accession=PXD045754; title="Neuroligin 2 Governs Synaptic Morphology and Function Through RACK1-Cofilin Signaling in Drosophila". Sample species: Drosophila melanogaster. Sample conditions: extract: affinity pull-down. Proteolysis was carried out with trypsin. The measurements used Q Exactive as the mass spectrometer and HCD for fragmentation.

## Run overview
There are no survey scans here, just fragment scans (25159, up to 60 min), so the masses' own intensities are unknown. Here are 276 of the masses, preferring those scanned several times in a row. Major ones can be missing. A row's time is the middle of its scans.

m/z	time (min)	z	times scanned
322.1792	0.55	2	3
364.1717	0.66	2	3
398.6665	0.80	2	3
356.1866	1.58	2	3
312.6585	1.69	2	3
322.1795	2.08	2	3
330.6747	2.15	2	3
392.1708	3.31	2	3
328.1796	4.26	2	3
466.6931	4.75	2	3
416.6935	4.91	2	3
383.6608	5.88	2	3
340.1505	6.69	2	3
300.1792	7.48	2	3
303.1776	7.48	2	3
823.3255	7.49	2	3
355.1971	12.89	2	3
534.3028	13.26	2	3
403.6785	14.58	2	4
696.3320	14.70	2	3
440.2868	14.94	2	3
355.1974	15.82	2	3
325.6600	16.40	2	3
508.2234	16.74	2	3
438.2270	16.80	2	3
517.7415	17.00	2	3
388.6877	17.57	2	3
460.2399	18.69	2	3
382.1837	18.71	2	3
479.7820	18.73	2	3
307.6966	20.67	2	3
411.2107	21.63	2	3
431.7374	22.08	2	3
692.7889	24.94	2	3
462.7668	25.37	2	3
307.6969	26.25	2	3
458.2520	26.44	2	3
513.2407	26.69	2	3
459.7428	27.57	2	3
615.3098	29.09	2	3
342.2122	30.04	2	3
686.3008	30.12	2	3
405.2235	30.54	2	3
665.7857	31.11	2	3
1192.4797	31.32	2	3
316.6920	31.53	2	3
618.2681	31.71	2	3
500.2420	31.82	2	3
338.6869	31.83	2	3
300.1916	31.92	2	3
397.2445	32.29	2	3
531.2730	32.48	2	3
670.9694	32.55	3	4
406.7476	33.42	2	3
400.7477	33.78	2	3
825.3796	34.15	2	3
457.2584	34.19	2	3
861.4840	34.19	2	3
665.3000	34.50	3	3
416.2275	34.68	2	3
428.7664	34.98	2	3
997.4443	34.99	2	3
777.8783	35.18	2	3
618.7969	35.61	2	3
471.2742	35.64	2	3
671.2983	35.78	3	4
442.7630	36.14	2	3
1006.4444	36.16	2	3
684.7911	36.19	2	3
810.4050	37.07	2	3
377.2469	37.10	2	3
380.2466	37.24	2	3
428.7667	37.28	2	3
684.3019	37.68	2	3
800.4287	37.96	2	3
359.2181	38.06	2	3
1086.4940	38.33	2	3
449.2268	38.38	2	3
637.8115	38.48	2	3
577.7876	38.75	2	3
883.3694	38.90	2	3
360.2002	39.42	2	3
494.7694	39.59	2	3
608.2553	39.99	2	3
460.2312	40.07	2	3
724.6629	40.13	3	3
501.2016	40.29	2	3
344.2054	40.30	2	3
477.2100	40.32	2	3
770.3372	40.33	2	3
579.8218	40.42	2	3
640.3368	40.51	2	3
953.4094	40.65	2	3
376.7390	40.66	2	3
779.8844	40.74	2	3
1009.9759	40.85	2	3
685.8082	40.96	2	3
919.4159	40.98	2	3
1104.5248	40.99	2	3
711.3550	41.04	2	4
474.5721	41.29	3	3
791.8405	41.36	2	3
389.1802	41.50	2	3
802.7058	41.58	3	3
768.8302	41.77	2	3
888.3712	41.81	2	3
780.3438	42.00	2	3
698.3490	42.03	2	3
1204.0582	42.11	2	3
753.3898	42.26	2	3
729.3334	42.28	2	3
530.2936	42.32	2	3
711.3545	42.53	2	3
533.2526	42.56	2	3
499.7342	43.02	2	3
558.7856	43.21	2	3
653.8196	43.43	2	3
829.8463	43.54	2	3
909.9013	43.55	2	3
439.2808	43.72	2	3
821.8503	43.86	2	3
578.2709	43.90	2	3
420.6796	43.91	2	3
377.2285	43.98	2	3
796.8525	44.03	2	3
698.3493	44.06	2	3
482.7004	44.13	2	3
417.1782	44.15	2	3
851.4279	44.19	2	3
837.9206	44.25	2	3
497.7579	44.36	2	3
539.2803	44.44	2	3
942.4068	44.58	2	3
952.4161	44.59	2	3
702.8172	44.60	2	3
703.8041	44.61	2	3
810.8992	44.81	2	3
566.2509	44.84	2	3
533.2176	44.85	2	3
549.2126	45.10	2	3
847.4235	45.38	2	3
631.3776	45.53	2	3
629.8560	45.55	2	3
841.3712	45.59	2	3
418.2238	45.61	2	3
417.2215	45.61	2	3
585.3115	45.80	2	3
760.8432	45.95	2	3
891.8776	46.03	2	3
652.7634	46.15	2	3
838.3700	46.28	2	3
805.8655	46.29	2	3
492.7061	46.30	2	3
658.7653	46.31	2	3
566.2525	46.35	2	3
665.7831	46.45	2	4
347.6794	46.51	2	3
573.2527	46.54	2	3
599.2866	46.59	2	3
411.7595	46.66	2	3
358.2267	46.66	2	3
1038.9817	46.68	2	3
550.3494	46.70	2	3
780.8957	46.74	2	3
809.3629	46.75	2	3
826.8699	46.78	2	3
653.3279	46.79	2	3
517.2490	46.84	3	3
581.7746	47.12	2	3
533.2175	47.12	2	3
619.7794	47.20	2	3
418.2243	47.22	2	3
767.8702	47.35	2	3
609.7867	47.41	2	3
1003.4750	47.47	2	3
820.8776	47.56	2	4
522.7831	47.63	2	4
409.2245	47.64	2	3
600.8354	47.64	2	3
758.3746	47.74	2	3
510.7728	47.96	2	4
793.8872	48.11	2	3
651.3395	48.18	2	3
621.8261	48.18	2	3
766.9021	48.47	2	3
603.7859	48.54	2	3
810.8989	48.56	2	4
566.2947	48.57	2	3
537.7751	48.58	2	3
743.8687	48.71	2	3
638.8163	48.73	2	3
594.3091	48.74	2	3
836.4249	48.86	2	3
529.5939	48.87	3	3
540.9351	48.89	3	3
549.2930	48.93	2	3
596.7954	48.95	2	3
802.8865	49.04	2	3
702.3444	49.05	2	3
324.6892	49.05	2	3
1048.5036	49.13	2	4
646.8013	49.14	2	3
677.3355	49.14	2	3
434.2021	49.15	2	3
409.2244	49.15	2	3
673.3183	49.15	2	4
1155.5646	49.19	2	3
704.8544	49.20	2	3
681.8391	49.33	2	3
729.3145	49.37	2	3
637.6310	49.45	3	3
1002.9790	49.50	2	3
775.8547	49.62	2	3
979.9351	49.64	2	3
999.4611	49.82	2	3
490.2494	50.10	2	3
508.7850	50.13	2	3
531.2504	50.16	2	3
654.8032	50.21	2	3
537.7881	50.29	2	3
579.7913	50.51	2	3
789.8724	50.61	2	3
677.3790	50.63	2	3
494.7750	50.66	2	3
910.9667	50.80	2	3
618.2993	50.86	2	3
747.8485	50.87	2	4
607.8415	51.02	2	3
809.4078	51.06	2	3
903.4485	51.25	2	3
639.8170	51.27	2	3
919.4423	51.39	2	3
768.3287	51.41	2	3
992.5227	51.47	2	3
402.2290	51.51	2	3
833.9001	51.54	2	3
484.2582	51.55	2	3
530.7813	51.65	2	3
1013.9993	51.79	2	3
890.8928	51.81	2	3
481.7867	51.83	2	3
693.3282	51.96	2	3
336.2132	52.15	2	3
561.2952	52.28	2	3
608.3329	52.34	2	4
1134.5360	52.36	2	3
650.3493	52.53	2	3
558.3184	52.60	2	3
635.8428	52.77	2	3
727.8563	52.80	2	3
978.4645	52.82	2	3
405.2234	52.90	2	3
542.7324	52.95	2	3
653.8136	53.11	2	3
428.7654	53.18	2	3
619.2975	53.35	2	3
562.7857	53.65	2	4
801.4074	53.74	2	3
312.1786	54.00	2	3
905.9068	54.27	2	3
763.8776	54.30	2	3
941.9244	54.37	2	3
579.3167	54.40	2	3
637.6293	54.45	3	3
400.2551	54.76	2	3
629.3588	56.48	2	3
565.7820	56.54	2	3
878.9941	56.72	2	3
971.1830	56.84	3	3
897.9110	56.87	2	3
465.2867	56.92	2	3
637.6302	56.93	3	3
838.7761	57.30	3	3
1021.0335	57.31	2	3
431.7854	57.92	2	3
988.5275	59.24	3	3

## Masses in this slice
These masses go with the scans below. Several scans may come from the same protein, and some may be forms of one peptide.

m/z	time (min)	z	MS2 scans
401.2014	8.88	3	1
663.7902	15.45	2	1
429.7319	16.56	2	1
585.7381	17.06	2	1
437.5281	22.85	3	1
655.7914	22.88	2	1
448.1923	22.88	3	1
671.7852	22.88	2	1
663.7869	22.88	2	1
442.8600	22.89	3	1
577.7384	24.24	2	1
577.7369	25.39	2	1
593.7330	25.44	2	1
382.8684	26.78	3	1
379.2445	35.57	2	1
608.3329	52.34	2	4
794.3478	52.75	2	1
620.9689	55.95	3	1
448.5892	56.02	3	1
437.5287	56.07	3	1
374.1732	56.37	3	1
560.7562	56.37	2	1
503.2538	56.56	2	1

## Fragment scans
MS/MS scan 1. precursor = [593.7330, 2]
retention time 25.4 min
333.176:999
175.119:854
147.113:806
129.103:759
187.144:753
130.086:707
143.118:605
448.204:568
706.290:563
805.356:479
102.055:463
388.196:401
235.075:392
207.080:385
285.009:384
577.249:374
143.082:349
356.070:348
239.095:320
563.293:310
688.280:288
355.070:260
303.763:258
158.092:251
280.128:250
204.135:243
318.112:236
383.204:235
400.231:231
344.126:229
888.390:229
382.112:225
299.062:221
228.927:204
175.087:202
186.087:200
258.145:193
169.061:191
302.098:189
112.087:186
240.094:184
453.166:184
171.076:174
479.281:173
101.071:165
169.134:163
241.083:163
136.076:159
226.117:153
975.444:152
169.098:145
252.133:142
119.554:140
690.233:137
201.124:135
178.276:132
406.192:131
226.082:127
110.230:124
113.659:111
Explained peaks: 147.11 = y(1) +K | 333.18 = y(3) +GE | 448.20 = y(4) +D | 577.25 = y(5) +E | 706.29 = y(6) +E | 805.36 = y(7) +V | 235.08 = b(2) +M(+15.99)S | 382.11 = b(3) +M(+15.99) | 129.10 = y(1)-18 | 130.09 = y(1)-17 | 258.15 = y(2)-18 | 688.28 = y(6)-18 | 888.39 = y(8)-64 | 171.08 = b(2)-64 | 318.11 = b(3)-64 | 207.08 = a(2) | 302.10 = internal-EDG | 102.06 = imm E
Candidate sequences:
1. M(+15.99)SM(+15.99)VEEDGEK, 99%

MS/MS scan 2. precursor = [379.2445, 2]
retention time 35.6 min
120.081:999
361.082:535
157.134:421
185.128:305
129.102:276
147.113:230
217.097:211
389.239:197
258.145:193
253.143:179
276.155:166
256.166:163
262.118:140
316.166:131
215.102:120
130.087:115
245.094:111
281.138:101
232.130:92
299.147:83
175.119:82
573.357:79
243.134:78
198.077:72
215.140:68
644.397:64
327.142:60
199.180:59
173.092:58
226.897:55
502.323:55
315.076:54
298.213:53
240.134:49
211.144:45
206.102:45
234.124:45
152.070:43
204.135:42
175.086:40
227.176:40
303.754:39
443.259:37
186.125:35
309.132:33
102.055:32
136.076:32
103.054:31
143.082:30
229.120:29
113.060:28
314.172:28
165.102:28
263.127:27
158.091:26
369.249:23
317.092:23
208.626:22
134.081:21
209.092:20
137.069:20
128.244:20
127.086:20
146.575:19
Explained peaks: 147.11 = y(1) +K | 276.16 = y(2) +E | 389.24 = y(3) +L | 502.32 = y(4) +I | 573.36 = y(5) +A | 644.40 = y(6) +A | 185.13 = b(2) +LA | 256.17 = b(3) +A | 369.25 = b(4) +I | 129.10 = y(1)-18 | 130.09 = y(1)-17 | 258.15 = y(2)-18 | 157.13 = a(2) | 298.21 = internal-AIL | 102.06 = imm E
Candidate sequences:
1. LAAILEK, 98%

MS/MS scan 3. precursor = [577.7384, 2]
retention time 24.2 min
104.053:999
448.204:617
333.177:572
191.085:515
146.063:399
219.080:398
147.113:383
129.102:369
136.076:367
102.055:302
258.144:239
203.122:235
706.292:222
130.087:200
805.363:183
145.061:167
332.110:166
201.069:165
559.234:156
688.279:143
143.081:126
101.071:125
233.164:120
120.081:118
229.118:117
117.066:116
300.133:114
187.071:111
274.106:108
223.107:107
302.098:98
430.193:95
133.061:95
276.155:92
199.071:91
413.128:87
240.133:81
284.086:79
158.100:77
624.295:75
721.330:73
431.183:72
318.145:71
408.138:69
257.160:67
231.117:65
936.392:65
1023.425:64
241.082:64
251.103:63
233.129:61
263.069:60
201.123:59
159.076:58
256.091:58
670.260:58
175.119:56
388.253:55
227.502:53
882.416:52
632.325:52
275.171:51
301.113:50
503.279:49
Compared with scan 1, this peptide measures about 31.99 Da lighter. Recurring here: scan 1's y(1), y(3), y(4), y(6) and y(7).
Explained peaks: 147.11 = y(1) +K | 276.16 = y(2) +E | 333.18 = y(3) +G | 448.20 = y(4) +D | 706.29 = y(6) +EE | 805.36 = y(7) +V | 936.39 = y(8) +M | 1023.43 = y(9) +S | 219.08 = b(2) +MS | 129.10 = y(1)-18 | 130.09 = y(1)-17 | 258.14 = y(2)-18 | 430.19 = y(4)-18 | 559.23 = y(5)-18 | 688.28 = y(6)-18 | 201.07 = b(2)-18 | 332.11 = b(3)-18 | 431.18 = b(4)-18 | 191.09 = a(2) | 159.08 = internal-GE-28 | 187.07 = internal-GE | 201.12 = internal-VE-28 | 203.12 = internal-MV-28 | 229.12 = internal-VE | 231.12 = internal-MV | 284.09 = internal-EDG-18 | 302.10 = internal-EDG | 102.06 = imm E | 104.05 = imm M
Candidate sequences:
1. MSMVEEDGEK, 99%

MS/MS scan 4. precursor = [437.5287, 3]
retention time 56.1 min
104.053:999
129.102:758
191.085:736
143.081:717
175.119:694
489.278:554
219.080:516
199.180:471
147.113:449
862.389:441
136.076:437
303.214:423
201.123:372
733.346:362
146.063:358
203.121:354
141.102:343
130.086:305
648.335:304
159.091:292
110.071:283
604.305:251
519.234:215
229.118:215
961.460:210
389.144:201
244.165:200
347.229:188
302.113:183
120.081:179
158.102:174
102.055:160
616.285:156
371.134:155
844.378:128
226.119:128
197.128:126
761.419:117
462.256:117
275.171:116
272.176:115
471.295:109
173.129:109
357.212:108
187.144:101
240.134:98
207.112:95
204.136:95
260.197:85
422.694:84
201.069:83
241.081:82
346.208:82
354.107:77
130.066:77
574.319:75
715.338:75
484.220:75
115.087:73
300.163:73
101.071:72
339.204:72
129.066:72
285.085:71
Compared with scan 3, this peptide measures about 156.10 Da heavier. Recurring here: that scan's b(2). Moved by the same mass: that scan's y(1) to 303.21 (y(2) here), y(3) to 489.28 (y(4) here), y(4) to 604.31 (y(5) here), y(6) to 862.39 (y(7) here), y(7) to 961.46 (y(8) here).
Explained peaks: 175.12 = y(1) +R | 303.21 = y(2) +K | 489.28 = y(4) +GE | 604.31 = y(5) +D | 733.35 = y(6) +E | 862.39 = y(7) +E | 961.46 = y(8) +V | 219.08 = b(2) +MS | 715.34 = y(6)-18 | 844.38 = y(7)-18 | 422.69 = y(7)-18(2+) | 201.07 = b(2)-18 | 191.09 = a(2) | 102.06 = imm E | 104.05 = imm M
Candidate sequences:
1. MSMVEEDGEKR, 99%

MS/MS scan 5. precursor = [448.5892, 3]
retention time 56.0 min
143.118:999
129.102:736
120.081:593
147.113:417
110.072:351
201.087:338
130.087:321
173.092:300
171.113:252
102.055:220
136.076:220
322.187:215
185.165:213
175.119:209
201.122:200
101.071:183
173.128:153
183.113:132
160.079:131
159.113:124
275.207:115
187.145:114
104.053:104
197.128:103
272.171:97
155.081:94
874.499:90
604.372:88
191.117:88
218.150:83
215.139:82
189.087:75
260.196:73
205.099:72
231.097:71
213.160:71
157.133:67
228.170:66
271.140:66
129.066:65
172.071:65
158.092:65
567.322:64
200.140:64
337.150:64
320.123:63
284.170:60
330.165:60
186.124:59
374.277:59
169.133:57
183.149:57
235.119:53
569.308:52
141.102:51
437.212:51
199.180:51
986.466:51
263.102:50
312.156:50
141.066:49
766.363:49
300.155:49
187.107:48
Explained peaks: 147.11 = y(1) +K | 275.21 = y(2) +K | 374.28 = y(3) +V | 604.37 = y(5) +TE | 874.50 = y(8) +GNV | 171.11 = b(2) +GI | 129.10 = y(1)-18 | 130.09 = y(1)-17 | 143.12 = a(2) | 271.14 = internal-VGN | 300.16 = internal-AEV | 312.16 = internal-VTE-18 | 330.17 = internal-VTE | 102.06 = imm E
Candidate sequences:
1. GIAEVGNVTEVKK, 99%

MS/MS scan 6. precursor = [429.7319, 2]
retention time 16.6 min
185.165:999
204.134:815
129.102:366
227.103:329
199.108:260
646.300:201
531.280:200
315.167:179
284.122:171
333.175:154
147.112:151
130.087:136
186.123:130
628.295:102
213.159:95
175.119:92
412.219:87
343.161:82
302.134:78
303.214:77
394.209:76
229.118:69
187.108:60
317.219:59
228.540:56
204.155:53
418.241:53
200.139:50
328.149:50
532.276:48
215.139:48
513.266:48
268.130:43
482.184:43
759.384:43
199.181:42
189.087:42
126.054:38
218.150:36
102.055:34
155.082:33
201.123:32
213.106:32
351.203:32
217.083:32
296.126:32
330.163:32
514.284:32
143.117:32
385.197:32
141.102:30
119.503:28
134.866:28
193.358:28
Explained peaks: 147.11 = y(1) +K | 204.13 = y(2) +G | 333.18 = y(3) +E | 531.28 = y(5) +TP | 646.30 = y(6) +D | 759.38 = y(7) +I | 213.16 = b(2) +VI | 129.10 = y(1)-18 | 130.09 = y(1)-17 | 186.12 = y(2)-18 | 187.11 = y(2)-17 | 315.17 = y(3)-18 | 412.22 = y(4)-18 | 513.27 = y(5)-18 | 628.30 = y(6)-18 | 185.17 = a(2) | 189.09 = internal-DT-28 | 199.11 = internal-TP | 201.12 = internal-ID-28 | 217.08 = internal-DT | 227.10 = internal-PE | 229.12 = internal-ID | 284.12 = internal-PEG | 328.15 = internal-TPE | 330.16 = internal-IDT | 102.06 = imm E
Candidate sequences:
1. VIDTPEGK, 99%

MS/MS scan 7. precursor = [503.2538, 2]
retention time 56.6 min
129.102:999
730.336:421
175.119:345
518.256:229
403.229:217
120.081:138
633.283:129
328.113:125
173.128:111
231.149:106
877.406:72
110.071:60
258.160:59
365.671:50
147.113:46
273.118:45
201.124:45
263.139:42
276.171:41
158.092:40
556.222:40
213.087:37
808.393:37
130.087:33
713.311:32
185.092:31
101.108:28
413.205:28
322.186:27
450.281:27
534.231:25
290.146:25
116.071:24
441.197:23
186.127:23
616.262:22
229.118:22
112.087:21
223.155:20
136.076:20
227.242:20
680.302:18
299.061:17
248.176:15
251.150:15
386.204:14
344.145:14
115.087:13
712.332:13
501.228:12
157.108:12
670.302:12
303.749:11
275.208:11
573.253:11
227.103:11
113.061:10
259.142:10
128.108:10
Explained peaks: 175.12 = y(1) +R | 290.15 = y(2) +D | 403.23 = y(3) +L | 518.26 = y(4) +D | 633.28 = y(5) +D | 730.34 = y(6) +P | 365.67 = y(6)(2+) | 877.41 = y(7) +F | 276.17 = b(2) +KF | 157.11 = y(1)-18 | 158.09 = y(1)-17 | 273.12 = y(2)-17 | 386.20 = y(3)-17 | 501.23 = y(4)-17 | 616.26 = y(5)-17 | 712.33 = y(6)-18 | 713.31 = y(6)-17 | 258.16 = b(2)-18 | 259.14 = b(2)-17 | 101.11 = a(1) | 248.18 = a(2) | 185.09 = internal-PD-28 | 201.12 = internal-DL-28 | 213.09 = internal-PD | 229.12 = internal-DL | 328.11 = internal-PDD | 344.15 = internal-DDL | 441.20 = internal-PDDL | 556.22 = internal-PDDLD | 112.09 = imm R-17 | 120.08 = imm F
Candidate sequences:
1. KFPDDLDR, 99%

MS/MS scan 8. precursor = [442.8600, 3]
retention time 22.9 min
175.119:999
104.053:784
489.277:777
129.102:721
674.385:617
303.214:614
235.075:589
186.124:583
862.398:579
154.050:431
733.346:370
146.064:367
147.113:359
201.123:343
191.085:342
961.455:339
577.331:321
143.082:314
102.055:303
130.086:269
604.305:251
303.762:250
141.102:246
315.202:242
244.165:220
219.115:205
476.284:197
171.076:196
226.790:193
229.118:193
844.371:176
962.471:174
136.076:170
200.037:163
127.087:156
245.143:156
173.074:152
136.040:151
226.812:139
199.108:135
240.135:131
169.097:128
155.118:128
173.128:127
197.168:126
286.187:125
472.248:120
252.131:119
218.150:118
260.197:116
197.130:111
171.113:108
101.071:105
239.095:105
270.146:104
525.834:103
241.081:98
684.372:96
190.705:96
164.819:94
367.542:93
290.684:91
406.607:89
Compared with scan 4, this peptide measures about 15.99 Da heavier. Recurring here: scan 4's y(1), y(2), y(4), y(5), y(6), y(7) and y(8). Moved by the same mass: scan 4's b(2) to 235.08.
Explained peaks: 175.12 = y(1) +R | 303.21 = y(2) +K | 489.28 = y(4) +GE | 245.14 = y(4)(2+) | 604.31 = y(5) +D | 733.35 = y(6) +E | 862.40 = y(7) +E | 961.46 = y(8) +V | 235.08 = b(2) +M(+15.99)S | 286.19 = y(2)-17 | 472.25 = y(4)-17 | 844.37 = y(7)-18 | 171.08 = b(2)-64 | 102.06 = imm E | 104.05 = imm M
Candidate sequences:
1. M(+15.99)SMVEEDGEKR, 95%

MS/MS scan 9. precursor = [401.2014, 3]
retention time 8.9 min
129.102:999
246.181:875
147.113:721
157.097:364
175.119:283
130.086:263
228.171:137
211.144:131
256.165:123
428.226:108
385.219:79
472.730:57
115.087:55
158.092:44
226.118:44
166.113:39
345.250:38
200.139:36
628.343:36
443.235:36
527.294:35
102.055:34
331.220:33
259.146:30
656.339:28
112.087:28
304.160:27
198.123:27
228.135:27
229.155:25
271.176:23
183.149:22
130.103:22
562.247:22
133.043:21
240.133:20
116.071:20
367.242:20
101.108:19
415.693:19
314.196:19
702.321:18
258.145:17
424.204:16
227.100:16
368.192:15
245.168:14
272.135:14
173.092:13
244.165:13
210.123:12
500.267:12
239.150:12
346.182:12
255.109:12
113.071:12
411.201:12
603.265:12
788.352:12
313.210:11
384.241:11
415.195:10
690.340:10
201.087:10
Explained peaks: 175.12 = y(1) +R | 331.22 = y(2) +R | 166.11 = y(2)(2+) | 259.15 = y(4)(2+) +AD | 424.20 = y(7)(2+) +QSD | 472.73 = y(8)(2+) +P | 258.15 = b(2) +(+42.01)-SK | 158.09 = y(1)-17 | 313.21 = y(2)-18 | 314.20 = y(2)-17 | 702.32 = y(6)-17 | 415.20 = y(7)-18(2+) | 415.69 = y(7)-17(2+) | 240.13 = b(2)-18 | 102.06 = a(1) | 101.11 = imm K | 112.09 = imm R-17
Candidate sequences:
1. (+42.01)-SKPQSDADRR, 90%

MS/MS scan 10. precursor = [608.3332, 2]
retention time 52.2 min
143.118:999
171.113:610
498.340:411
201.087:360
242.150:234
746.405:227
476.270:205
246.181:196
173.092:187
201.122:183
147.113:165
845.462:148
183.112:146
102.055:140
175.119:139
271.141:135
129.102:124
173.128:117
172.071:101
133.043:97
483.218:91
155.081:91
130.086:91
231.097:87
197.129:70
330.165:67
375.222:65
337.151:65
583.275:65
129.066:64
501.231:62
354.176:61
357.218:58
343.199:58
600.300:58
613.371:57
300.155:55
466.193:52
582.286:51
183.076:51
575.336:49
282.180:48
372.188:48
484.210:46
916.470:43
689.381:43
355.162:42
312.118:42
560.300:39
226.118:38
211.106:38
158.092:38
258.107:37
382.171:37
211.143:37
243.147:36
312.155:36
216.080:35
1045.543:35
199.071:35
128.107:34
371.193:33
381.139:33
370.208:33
Compared with scan 5, this peptide measures about 128.09 Da lighter. The peaks in common include scan 5's b(2) and y(1). Moved by the same mass: that scan's y(3) to 246.18 (y(2) here), y(5) to 476.27 (y(4) here), y(8) to 746.41 (y(7) here).
Explained peaks: 147.11 = y(1) +K | 246.18 = y(2) +V | 375.22 = y(3) +E | 476.27 = y(4) +T | 575.34 = y(5) +V | 689.38 = y(6) +N | 746.41 = y(7) +G | 845.46 = y(8) +V | 1045.54 = y(10) +AE | 171.11 = b(2) +GI | 242.15 = b(3) +A | 371.19 = b(4) +E | 129.10 = y(1)-18 | 130.09 = y(1)-17 | 357.22 = y(3)-18 | 143.12 = a(2) | 343.20 = a(4) | 172.07 = internal-GN | 173.09 = internal-AE-28 | 173.13 = internal-VT-28 | 183.08 = internal-AE-18 | 183.11 = internal-VT-18 | 201.09 = internal-AE | 201.12 = internal-VT | 231.10 = internal-TE | 271.14 = internal-VGN | 300.16 = internal-AEV | 312.16 = internal-VTE-18 | 330.17 = internal-VTE | 370.21 = internal-VGNV | 372.19 = internal-GNVT | 102.06 = imm E
Candidate sequences:
1. GIAEVGNVTEVK, 99%

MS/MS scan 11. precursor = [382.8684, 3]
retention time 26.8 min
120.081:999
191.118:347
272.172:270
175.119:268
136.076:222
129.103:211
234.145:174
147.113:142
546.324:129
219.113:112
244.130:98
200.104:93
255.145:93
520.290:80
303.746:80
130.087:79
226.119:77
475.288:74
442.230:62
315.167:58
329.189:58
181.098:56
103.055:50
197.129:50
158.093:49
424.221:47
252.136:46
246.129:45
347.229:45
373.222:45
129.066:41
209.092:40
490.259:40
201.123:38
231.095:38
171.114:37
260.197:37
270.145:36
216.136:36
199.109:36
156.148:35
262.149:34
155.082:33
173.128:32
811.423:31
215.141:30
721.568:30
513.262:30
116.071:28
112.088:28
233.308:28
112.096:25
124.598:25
Explained peaks: 175.12 = y(1) +R | 272.17 = y(2) +P | 373.22 = y(3) +T | 520.29 = y(4) +F | 244.13 = b(2) +KD | 442.23 = b(4) +PT | 513.26 = b(5) +A | 158.09 = y(1)-17 | 255.15 = y(2)-17 | 252.14 = y(4)-17(2+) | 226.12 = b(2)-18 | 424.22 = b(4)-18 | 216.14 = a(2) | 171.11 = internal-PT-28 | 181.10 = internal-PT-18 | 199.11 = internal-PT | 270.15 = internal-PTA | 112.09 = imm R-17 | 120.08 = imm F
Candidate sequences:
1. KDPTANFTPR, 99%

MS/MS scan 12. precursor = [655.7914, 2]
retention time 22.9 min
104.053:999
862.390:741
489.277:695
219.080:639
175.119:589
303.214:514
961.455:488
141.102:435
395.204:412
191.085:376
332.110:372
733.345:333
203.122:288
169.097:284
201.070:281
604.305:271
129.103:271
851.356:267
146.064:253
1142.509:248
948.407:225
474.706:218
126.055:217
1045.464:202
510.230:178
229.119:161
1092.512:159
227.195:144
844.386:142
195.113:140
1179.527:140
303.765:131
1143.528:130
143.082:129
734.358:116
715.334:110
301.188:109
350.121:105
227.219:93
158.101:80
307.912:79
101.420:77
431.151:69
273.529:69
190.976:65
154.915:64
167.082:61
The same neutral mass as scan 4, in a different charge state, but 33 min earlier. Shared peaks include scan 4's b(2), y(1), y(2), y(4), y(5), y(6), y(7) and y(8).
Explained peaks: 175.12 = y(1) +R | 303.21 = y(2) +K | 489.28 = y(4) +GE | 604.31 = y(5) +D | 733.35 = y(6) +E | 862.39 = y(7) +E | 961.46 = y(8) +V | 1092.51 = y(9) +M | 1179.53 = y(10) +S | 219.08 = b(2) +MS | 350.12 = b(3) +M | 715.33 = y(6)-18 | 844.39 = y(7)-18 | 201.07 = b(2)-18 | 332.11 = b(3)-18 | 191.09 = a(2) | 229.12 = internal-VE | 104.05 = imm M
Candidate sequences:
1. MSMVEEDGEKR, 99%
Looks chimeric with: APPPPPEDDGYR [z=2] - 169.10 = b(2) | 395.20 = y(3) | 510.23 = y(4) | 851.36 = y(7) | 948.41 = y(8) | 1045.46 = y(9) | 1142.51 = y(10)

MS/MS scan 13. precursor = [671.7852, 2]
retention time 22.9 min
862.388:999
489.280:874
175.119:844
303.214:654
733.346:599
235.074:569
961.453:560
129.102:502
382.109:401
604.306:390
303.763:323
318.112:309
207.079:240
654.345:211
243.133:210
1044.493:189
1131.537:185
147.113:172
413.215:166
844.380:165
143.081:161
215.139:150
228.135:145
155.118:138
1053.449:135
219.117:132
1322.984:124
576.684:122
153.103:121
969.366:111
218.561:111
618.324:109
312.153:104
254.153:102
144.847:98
Against scan 8, this peptide measures about 16.00 Da heavier. Shared peaks include that scan's b(2), y(1), y(2), y(4), y(5), y(6), y(7) and y(8).
Explained peaks: 175.12 = y(1) +R | 303.21 = y(2) +K | 489.28 = y(4) +GE | 604.31 = y(5) +D | 733.35 = y(6) +E | 862.39 = y(7) +E | 961.45 = y(8) +V | 235.07 = b(2) +M(+15.99)S | 382.11 = b(3) +M(+15.99) | 844.38 = y(7)-18 | 1044.49 = y(9)-64 | 318.11 = b(3)-64 | 207.08 = a(2)
Candidate sequences:
1. M(+15.99)SM(+15.99)VEEDGEKR, 99%

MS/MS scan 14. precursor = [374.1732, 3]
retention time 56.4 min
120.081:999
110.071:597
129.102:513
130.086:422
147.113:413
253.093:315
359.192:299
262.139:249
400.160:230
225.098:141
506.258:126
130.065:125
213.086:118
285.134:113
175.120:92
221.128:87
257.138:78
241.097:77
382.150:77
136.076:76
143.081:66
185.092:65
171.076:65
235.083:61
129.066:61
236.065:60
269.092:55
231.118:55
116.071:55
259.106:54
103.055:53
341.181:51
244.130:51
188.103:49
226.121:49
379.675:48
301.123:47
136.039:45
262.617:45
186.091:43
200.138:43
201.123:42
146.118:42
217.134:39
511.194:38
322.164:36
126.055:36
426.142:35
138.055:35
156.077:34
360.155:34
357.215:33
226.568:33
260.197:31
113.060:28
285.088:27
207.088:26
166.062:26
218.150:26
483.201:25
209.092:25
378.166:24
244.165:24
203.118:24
Explained peaks: 147.11 = y(1) +K | 262.14 = y(2) +D | 359.19 = y(3) +P | 506.26 = y(4) +F | 322.16 = y(5)(2+) +H | 379.68 = y(6)(2+) +D | 129.10 = y(1)-18 | 130.09 = y(1)-17 | 244.13 = y(2)-18 | 341.18 = y(3)-18 | 188.10 = a(2) | 185.09 = internal-PD-28 | 213.09 = internal-PD | 225.10 = internal-DH-28 | 253.09 = internal-DH | 257.14 = internal-HF-28 | 285.13 = internal-HF | 360.16 = internal-FPD | 400.16 = internal-FDH | 110.07 = imm H | 120.08 = imm F
Candidate sequences:
1. NTFDHFPDK, 99%

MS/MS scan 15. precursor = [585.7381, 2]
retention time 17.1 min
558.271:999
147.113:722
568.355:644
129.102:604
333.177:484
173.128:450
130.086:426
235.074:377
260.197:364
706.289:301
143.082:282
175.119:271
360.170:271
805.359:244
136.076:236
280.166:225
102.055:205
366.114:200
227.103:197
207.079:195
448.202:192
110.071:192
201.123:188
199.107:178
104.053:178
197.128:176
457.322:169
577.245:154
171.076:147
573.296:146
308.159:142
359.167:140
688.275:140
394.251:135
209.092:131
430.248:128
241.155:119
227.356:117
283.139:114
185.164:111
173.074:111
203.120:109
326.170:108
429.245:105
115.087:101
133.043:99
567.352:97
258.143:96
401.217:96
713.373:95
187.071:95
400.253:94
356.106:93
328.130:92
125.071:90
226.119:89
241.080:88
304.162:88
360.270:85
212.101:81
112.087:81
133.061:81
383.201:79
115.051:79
Against scan 1, the neutral mass is about 15.99 Da lighter. Shared peaks include that scan's b(2), y(1), y(3), y(4), y(5), y(6) and y(7). Shifted by that mass: scan 1's b(3) to 366.11.
Explained peaks: 147.11 = y(1) +K | 333.18 = y(3) +GE | 448.20 = y(4) +D | 577.25 = y(5) +E | 706.29 = y(6) +E | 805.36 = y(7) +V | 235.07 = b(2) +M(+15.99)S | 366.11 = b(3) +M | 129.10 = y(1)-18 | 130.09 = y(1)-17 | 258.14 = y(2)-18 | 688.28 = y(6)-18 | 171.08 = b(2)-64 | 207.08 = a(2) | 102.06 = imm E | 104.05 = imm M
Candidate sequences:
1. M(+15.99)SMVEEDGEK, 95%

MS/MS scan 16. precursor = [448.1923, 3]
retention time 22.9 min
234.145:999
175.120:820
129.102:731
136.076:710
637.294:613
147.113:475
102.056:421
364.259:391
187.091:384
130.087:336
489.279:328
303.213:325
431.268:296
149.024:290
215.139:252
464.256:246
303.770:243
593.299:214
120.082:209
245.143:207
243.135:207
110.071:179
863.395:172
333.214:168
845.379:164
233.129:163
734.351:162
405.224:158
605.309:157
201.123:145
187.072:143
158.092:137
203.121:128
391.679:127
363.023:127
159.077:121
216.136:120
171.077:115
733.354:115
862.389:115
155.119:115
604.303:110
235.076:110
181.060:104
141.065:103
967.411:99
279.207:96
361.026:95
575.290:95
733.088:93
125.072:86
Same neutral mass as scan 13, at another charge and at about the same time. Recurring here: scan 13's b(2), y(1), y(2), y(4), y(5), y(6) and y(7).
Explained peaks: 175.12 = y(1) +R | 303.21 = y(2) +K | 489.28 = y(4) +GE | 245.14 = y(4)(2+) | 604.30 = y(5) +D | 733.35 = y(6) +E | 862.39 = y(7) +E | 235.08 = b(2) +M(+15.99)S | 158.09 = y(1)-17 | 171.08 = b(2)-64 | 102.06 = imm E
Candidate sequences:
1. M(+15.99)SM(+15.99)VEEDGEKR, 99%

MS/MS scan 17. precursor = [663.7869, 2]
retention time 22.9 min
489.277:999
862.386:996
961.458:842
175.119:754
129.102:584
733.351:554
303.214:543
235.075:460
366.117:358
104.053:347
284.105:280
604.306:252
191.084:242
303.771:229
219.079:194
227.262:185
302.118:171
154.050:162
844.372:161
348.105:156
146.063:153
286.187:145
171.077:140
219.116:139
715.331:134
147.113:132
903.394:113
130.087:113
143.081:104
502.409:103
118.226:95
The same neutral mass as scan 8, in a different charge state and at about the same time. Recurring here: that scan's b(2), y(1), y(2), y(4), y(5), y(6), y(7) and y(8).
Explained peaks: 175.12 = y(1) +R | 303.21 = y(2) +K | 489.28 = y(4) +GE | 604.31 = y(5) +D | 733.35 = y(6) +E | 862.39 = y(7) +E | 961.46 = y(8) +V | 235.08 = b(2) +M(+15.99)S | 366.12 = b(3) +M | 286.19 = y(2)-17 | 715.33 = y(6)-18 | 844.37 = y(7)-18 | 171.08 = b(2)-64 | 302.12 = b(3)-64 | 348.11 = b(3)-18 | 191.08 = internal-SM-28 | 219.08 = internal-SM | 104.05 = imm M
Candidate sequences:
1. M(+15.99)SMVEEDGEKR, 80%
2. MSM(+15.99)VEEDGEKR, 15%
These differ only in where the modification sits.

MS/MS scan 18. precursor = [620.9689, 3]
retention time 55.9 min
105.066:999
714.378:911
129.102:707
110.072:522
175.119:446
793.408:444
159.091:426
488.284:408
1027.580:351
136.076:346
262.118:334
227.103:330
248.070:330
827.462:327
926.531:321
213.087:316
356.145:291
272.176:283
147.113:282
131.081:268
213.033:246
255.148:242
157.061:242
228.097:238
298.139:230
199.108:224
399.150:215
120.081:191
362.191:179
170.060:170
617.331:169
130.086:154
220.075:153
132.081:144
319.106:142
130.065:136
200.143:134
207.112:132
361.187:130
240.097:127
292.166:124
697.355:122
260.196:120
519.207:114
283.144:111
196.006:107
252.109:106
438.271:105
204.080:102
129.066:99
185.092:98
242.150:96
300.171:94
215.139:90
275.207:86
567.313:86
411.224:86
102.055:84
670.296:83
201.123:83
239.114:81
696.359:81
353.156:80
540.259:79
Explained peaks: 175.12 = y(1) +R | 488.28 = y(4) +ALE | 617.33 = y(5) +E | 714.38 = y(6) +P | 827.46 = y(7) +L | 926.53 = y(8) +V | 1027.58 = y(9) +T | 248.07 = b(2) +SC(+57.02) | 319.11 = b(3) +A | 697.36 = y(6)-17 | 220.08 = a(2) | 298.14 = internal-PEA | 353.16 = internal-TNH | 411.22 = internal-LPEA | 102.06 = imm E | 110.07 = imm H | 136.08 = imm Y
Candidate sequences:
1. SC(+57.02)AYTNHTVLPEALER, 99%

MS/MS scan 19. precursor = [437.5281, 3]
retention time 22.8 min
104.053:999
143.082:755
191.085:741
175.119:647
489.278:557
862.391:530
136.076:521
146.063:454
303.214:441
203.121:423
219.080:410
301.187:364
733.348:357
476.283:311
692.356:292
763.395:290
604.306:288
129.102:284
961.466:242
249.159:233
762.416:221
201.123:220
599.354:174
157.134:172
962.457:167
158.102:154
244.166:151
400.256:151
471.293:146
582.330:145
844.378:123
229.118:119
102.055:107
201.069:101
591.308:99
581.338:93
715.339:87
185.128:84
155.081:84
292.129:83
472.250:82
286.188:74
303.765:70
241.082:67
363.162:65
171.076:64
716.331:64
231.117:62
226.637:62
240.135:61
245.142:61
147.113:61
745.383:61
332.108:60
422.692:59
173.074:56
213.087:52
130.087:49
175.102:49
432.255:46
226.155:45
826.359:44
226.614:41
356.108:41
Same precursor as scan 4, but 33 min earlier. Recurring here: scan 4's b(2), y(1), y(2), y(4), y(5), y(6), y(7) and y(8).
Explained peaks: 175.12 = y(1) +R | 303.21 = y(2) +K | 432.26 = y(3) +E | 489.28 = y(4) +G | 245.14 = y(4)(2+) | 604.31 = y(5) +D | 733.35 = y(6) +E | 862.39 = y(7) +E | 961.47 = y(8) +V | 219.08 = b(2) +MS | 286.19 = y(2)-17 | 472.25 = y(4)-17 | 715.34 = y(6)-18 | 844.38 = y(7)-18 | 422.69 = y(7)-18(2+) | 201.07 = b(2)-18 | 332.11 = b(3)-18 | 191.09 = a(2) | 201.12 = internal-VE-28 | 203.12 = internal-MV-28 | 229.12 = internal-VE | 231.12 = internal-MV | 102.06 = imm E | 104.05 = imm M
Candidate sequences:
1. MSMVEEDGEKR, 99%

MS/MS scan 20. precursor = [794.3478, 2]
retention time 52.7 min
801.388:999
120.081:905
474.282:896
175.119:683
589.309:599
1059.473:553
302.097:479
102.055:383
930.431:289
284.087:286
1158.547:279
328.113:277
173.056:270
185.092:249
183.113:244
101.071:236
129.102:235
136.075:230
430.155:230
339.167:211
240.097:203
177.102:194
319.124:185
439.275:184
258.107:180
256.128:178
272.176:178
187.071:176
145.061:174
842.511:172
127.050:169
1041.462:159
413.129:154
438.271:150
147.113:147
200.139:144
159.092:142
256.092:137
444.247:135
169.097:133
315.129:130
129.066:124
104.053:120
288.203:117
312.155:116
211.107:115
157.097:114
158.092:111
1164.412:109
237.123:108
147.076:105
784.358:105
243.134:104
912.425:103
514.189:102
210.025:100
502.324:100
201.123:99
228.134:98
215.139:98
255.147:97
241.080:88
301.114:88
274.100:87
Explained peaks: 175.12 = y(1) +R | 288.20 = y(2) +L | 474.28 = y(3) +W | 589.31 = y(4) +D | 801.39 = y(6) +PD | 930.43 = y(7) +E | 1059.47 = y(8) +E | 1158.55 = y(9) +V | 173.06 = b(2) +N(+0.98)G | 302.10 = b(3) +E | 430.16 = b(4) +Q | 158.09 = y(1)-17 | 784.36 = y(6)-17 | 912.43 = y(7)-18 | 1041.46 = y(8)-18 | 284.09 = b(3)-18 | 413.13 = b(4)-17 | 145.06 = a(2) | 274.10 = a(3) | 187.07 = internal-GE | 200.14 = internal-QV-28 | 228.13 = internal-QV | 240.10 = internal-EQ-18 | 258.11 = internal-EQ | 315.13 = internal-GEQ | 328.11 = internal-PDD | 514.19 = internal-PDDW | 101.07 = imm Q | 102.06 = imm E | 159.09 = imm W
Candidate sequences:
1. N(+0.98)GEQVEEPDDWLR, 98%

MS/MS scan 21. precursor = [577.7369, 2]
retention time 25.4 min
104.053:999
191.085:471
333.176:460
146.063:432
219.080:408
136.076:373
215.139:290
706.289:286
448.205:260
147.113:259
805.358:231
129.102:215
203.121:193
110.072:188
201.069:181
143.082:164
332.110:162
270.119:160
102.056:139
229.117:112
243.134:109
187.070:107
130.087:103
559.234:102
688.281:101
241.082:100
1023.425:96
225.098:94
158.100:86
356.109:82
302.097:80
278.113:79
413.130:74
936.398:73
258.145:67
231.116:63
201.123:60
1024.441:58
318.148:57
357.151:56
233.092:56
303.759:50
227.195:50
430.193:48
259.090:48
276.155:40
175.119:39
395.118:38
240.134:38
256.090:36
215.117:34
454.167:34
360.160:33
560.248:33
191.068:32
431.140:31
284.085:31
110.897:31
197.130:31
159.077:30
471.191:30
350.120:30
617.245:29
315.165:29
Same precursor as scan 3. The peaks in common include that scan's y(1), y(2), y(3), y(4), y(6), y(7), y(8) and y(9).
Explained peaks: 147.11 = y(1) +K | 276.16 = y(2) +E | 333.18 = y(3) +G | 448.21 = y(4) +D | 706.29 = y(6) +EE | 805.36 = y(7) +V | 936.40 = y(8) +M | 1023.43 = y(9) +S | 219.08 = b(2) +MS | 350.12 = b(3) +M | 129.10 = y(1)-18 | 130.09 = y(1)-17 | 258.15 = y(2)-18 | 315.17 = y(3)-18 | 430.19 = y(4)-18 | 559.23 = y(5)-18 | 688.28 = y(6)-18 | 201.07 = b(2)-18 | 332.11 = b(3)-18 | 191.09 = a(2) | 159.08 = internal-GE-28 | 187.07 = internal-GE | 201.12 = internal-VE-28 | 203.12 = internal-MV-28 | 229.12 = internal-VE | 231.12 = internal-MV | 241.08 = internal-EE-18 | 259.09 = internal-EE | 284.09 = internal-EDG-18 | 302.10 = internal-EDG | 318.15 = internal-SMV | 360.16 = internal-MVE | 431.14 = internal-EEDG | 102.06 = imm E | 104.05 = imm M
Candidate sequences:
1. MSMVEEDGEK, 99%

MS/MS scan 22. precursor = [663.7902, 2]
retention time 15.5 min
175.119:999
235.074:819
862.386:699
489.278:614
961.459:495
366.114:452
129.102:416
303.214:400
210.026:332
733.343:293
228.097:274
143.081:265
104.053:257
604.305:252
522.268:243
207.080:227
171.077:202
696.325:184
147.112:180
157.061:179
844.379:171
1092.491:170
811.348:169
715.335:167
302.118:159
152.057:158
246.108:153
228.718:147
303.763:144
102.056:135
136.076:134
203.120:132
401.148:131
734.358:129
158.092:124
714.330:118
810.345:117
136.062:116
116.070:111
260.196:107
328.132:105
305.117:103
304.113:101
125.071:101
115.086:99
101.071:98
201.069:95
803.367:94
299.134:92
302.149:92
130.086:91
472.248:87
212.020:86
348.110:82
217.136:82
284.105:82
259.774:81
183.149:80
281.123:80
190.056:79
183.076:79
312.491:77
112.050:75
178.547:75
Same neutral mass as scan 8, at another charge, but 7 min earlier. Shared peaks include scan 8's b(2), y(1), y(2), y(4), y(5), y(6), y(7) and y(8).
Explained peaks: 175.12 = y(1) +R | 303.21 = y(2) +K | 489.28 = y(4) +GE | 604.31 = y(5) +D | 733.34 = y(6) +E | 862.39 = y(7) +E | 961.46 = y(8) +V | 1092.49 = y(9) +M | 235.07 = b(2) +M(+15.99)S | 366.11 = b(3) +M | 158.09 = y(1)-17 | 472.25 = y(4)-17 | 715.34 = y(6)-18 | 844.38 = y(7)-18 | 171.08 = b(2)-64 | 302.12 = b(3)-64 | 207.08 = a(2) | 102.06 = imm E | 104.05 = imm M
Candidate sequences:
1. M(+15.99)SMVEEDGEKR, 90%

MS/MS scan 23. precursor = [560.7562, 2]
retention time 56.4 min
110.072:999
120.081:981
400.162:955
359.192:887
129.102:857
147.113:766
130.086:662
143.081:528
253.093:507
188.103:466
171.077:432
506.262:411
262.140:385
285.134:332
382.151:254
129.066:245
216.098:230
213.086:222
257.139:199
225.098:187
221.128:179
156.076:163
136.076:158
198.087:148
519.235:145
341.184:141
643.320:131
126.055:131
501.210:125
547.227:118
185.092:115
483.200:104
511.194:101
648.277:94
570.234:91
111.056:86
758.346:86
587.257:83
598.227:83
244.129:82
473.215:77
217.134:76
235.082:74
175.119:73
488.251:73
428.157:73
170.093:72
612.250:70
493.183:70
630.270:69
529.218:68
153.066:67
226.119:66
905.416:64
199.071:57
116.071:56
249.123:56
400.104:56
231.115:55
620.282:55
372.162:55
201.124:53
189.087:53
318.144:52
The same neutral mass as scan 14, in a different charge state and at about the same time. Recurring here: scan 14's y(1), y(2), y(3) and y(4).
Explained peaks: 147.11 = y(1) +K | 262.14 = y(2) +D | 359.19 = y(3) +P | 506.26 = y(4) +F | 643.32 = y(5) +H | 758.35 = y(6) +D | 905.42 = y(7) +F | 216.10 = b(2) +NT | 129.10 = y(1)-18 | 130.09 = y(1)-17 | 244.13 = y(2)-18 | 341.18 = y(3)-18 | 488.25 = y(4)-18 | 198.09 = b(2)-18 | 199.07 = b(2)-17 | 598.23 = b(5)-17 | 188.10 = a(2) | 185.09 = internal-PD-28 | 213.09 = internal-PD | 221.13 = internal-TF-28 | 225.10 = internal-DH-28 | 231.12 = internal-TF-18 | 249.12 = internal-TF | 253.09 = internal-DH | 257.14 = internal-HF-28 | 285.13 = internal-HF | 400.16 = internal-FDH | 501.21 = internal-TFDH | 547.23 = internal-FDHF | 110.07 = imm H | 120.08 = imm F
Candidate sequences:
1. NTFDHFPDK, 99%

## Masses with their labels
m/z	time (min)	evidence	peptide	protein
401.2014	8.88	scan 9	(+42.01)-SKPQSDADRR	Glyp
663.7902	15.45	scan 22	M(+15.99)SMVEEDGEKR	Glyp
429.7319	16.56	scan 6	VIDTPEGK	Glyp
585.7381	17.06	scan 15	M(+15.99)SMVEEDGEK	Glyp
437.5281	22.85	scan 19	MSMVEEDGEKR	Glyp
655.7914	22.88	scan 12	MSMVEEDGEKR	Glyp
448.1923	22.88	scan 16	M(+15.99)SM(+15.99)VEEDGEKR	Glyp
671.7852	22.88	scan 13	M(+15.99)SM(+15.99)VEEDGEKR	Glyp
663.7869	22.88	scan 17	M(+15.99)SMVEEDGEKR (site uncertain)	Glyp
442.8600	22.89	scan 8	M(+15.99)SMVEEDGEKR	Glyp
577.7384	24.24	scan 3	MSMVEEDGEK	Glyp
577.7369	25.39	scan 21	MSMVEEDGEK	Glyp
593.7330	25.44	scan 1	M(+15.99)SM(+15.99)VEEDGEK	Glyp
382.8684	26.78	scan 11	KDPTANFTPR	Glyp
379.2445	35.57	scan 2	LAAILEK	Glyp
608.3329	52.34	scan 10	GIAEVGNVTEVK	Glyp
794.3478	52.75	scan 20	N(+0.98)GEQVEEPDDWLR	Glyp
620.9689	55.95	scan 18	SC(+57.02)AYTNHTVLPEALER	Glyp
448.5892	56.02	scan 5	GIAEVGNVTEVKK	Glyp
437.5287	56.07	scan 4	MSMVEEDGEKR	Glyp
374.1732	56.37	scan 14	NTFDHFPDK	Glyp
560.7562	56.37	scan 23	NTFDHFPDK	Glyp
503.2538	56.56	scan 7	KFPDDLDR	Glyp

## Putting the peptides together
- Scans 1, 2, 3, 4, 5, 6, 7, 8, 9, 10, 11, 12, 13, 14, 15, 16, 17, 18, 19, 20, 21, 22 and 23: 12 peptides of Glycogen phosphorylase (Glyp, Q9XTL9). These scans cover residues 2-11, 18-30, 173-185, 207-214, 325-333, 372-387, 418-425, 429-439, 546-552 and 593-602 of its 844 residues.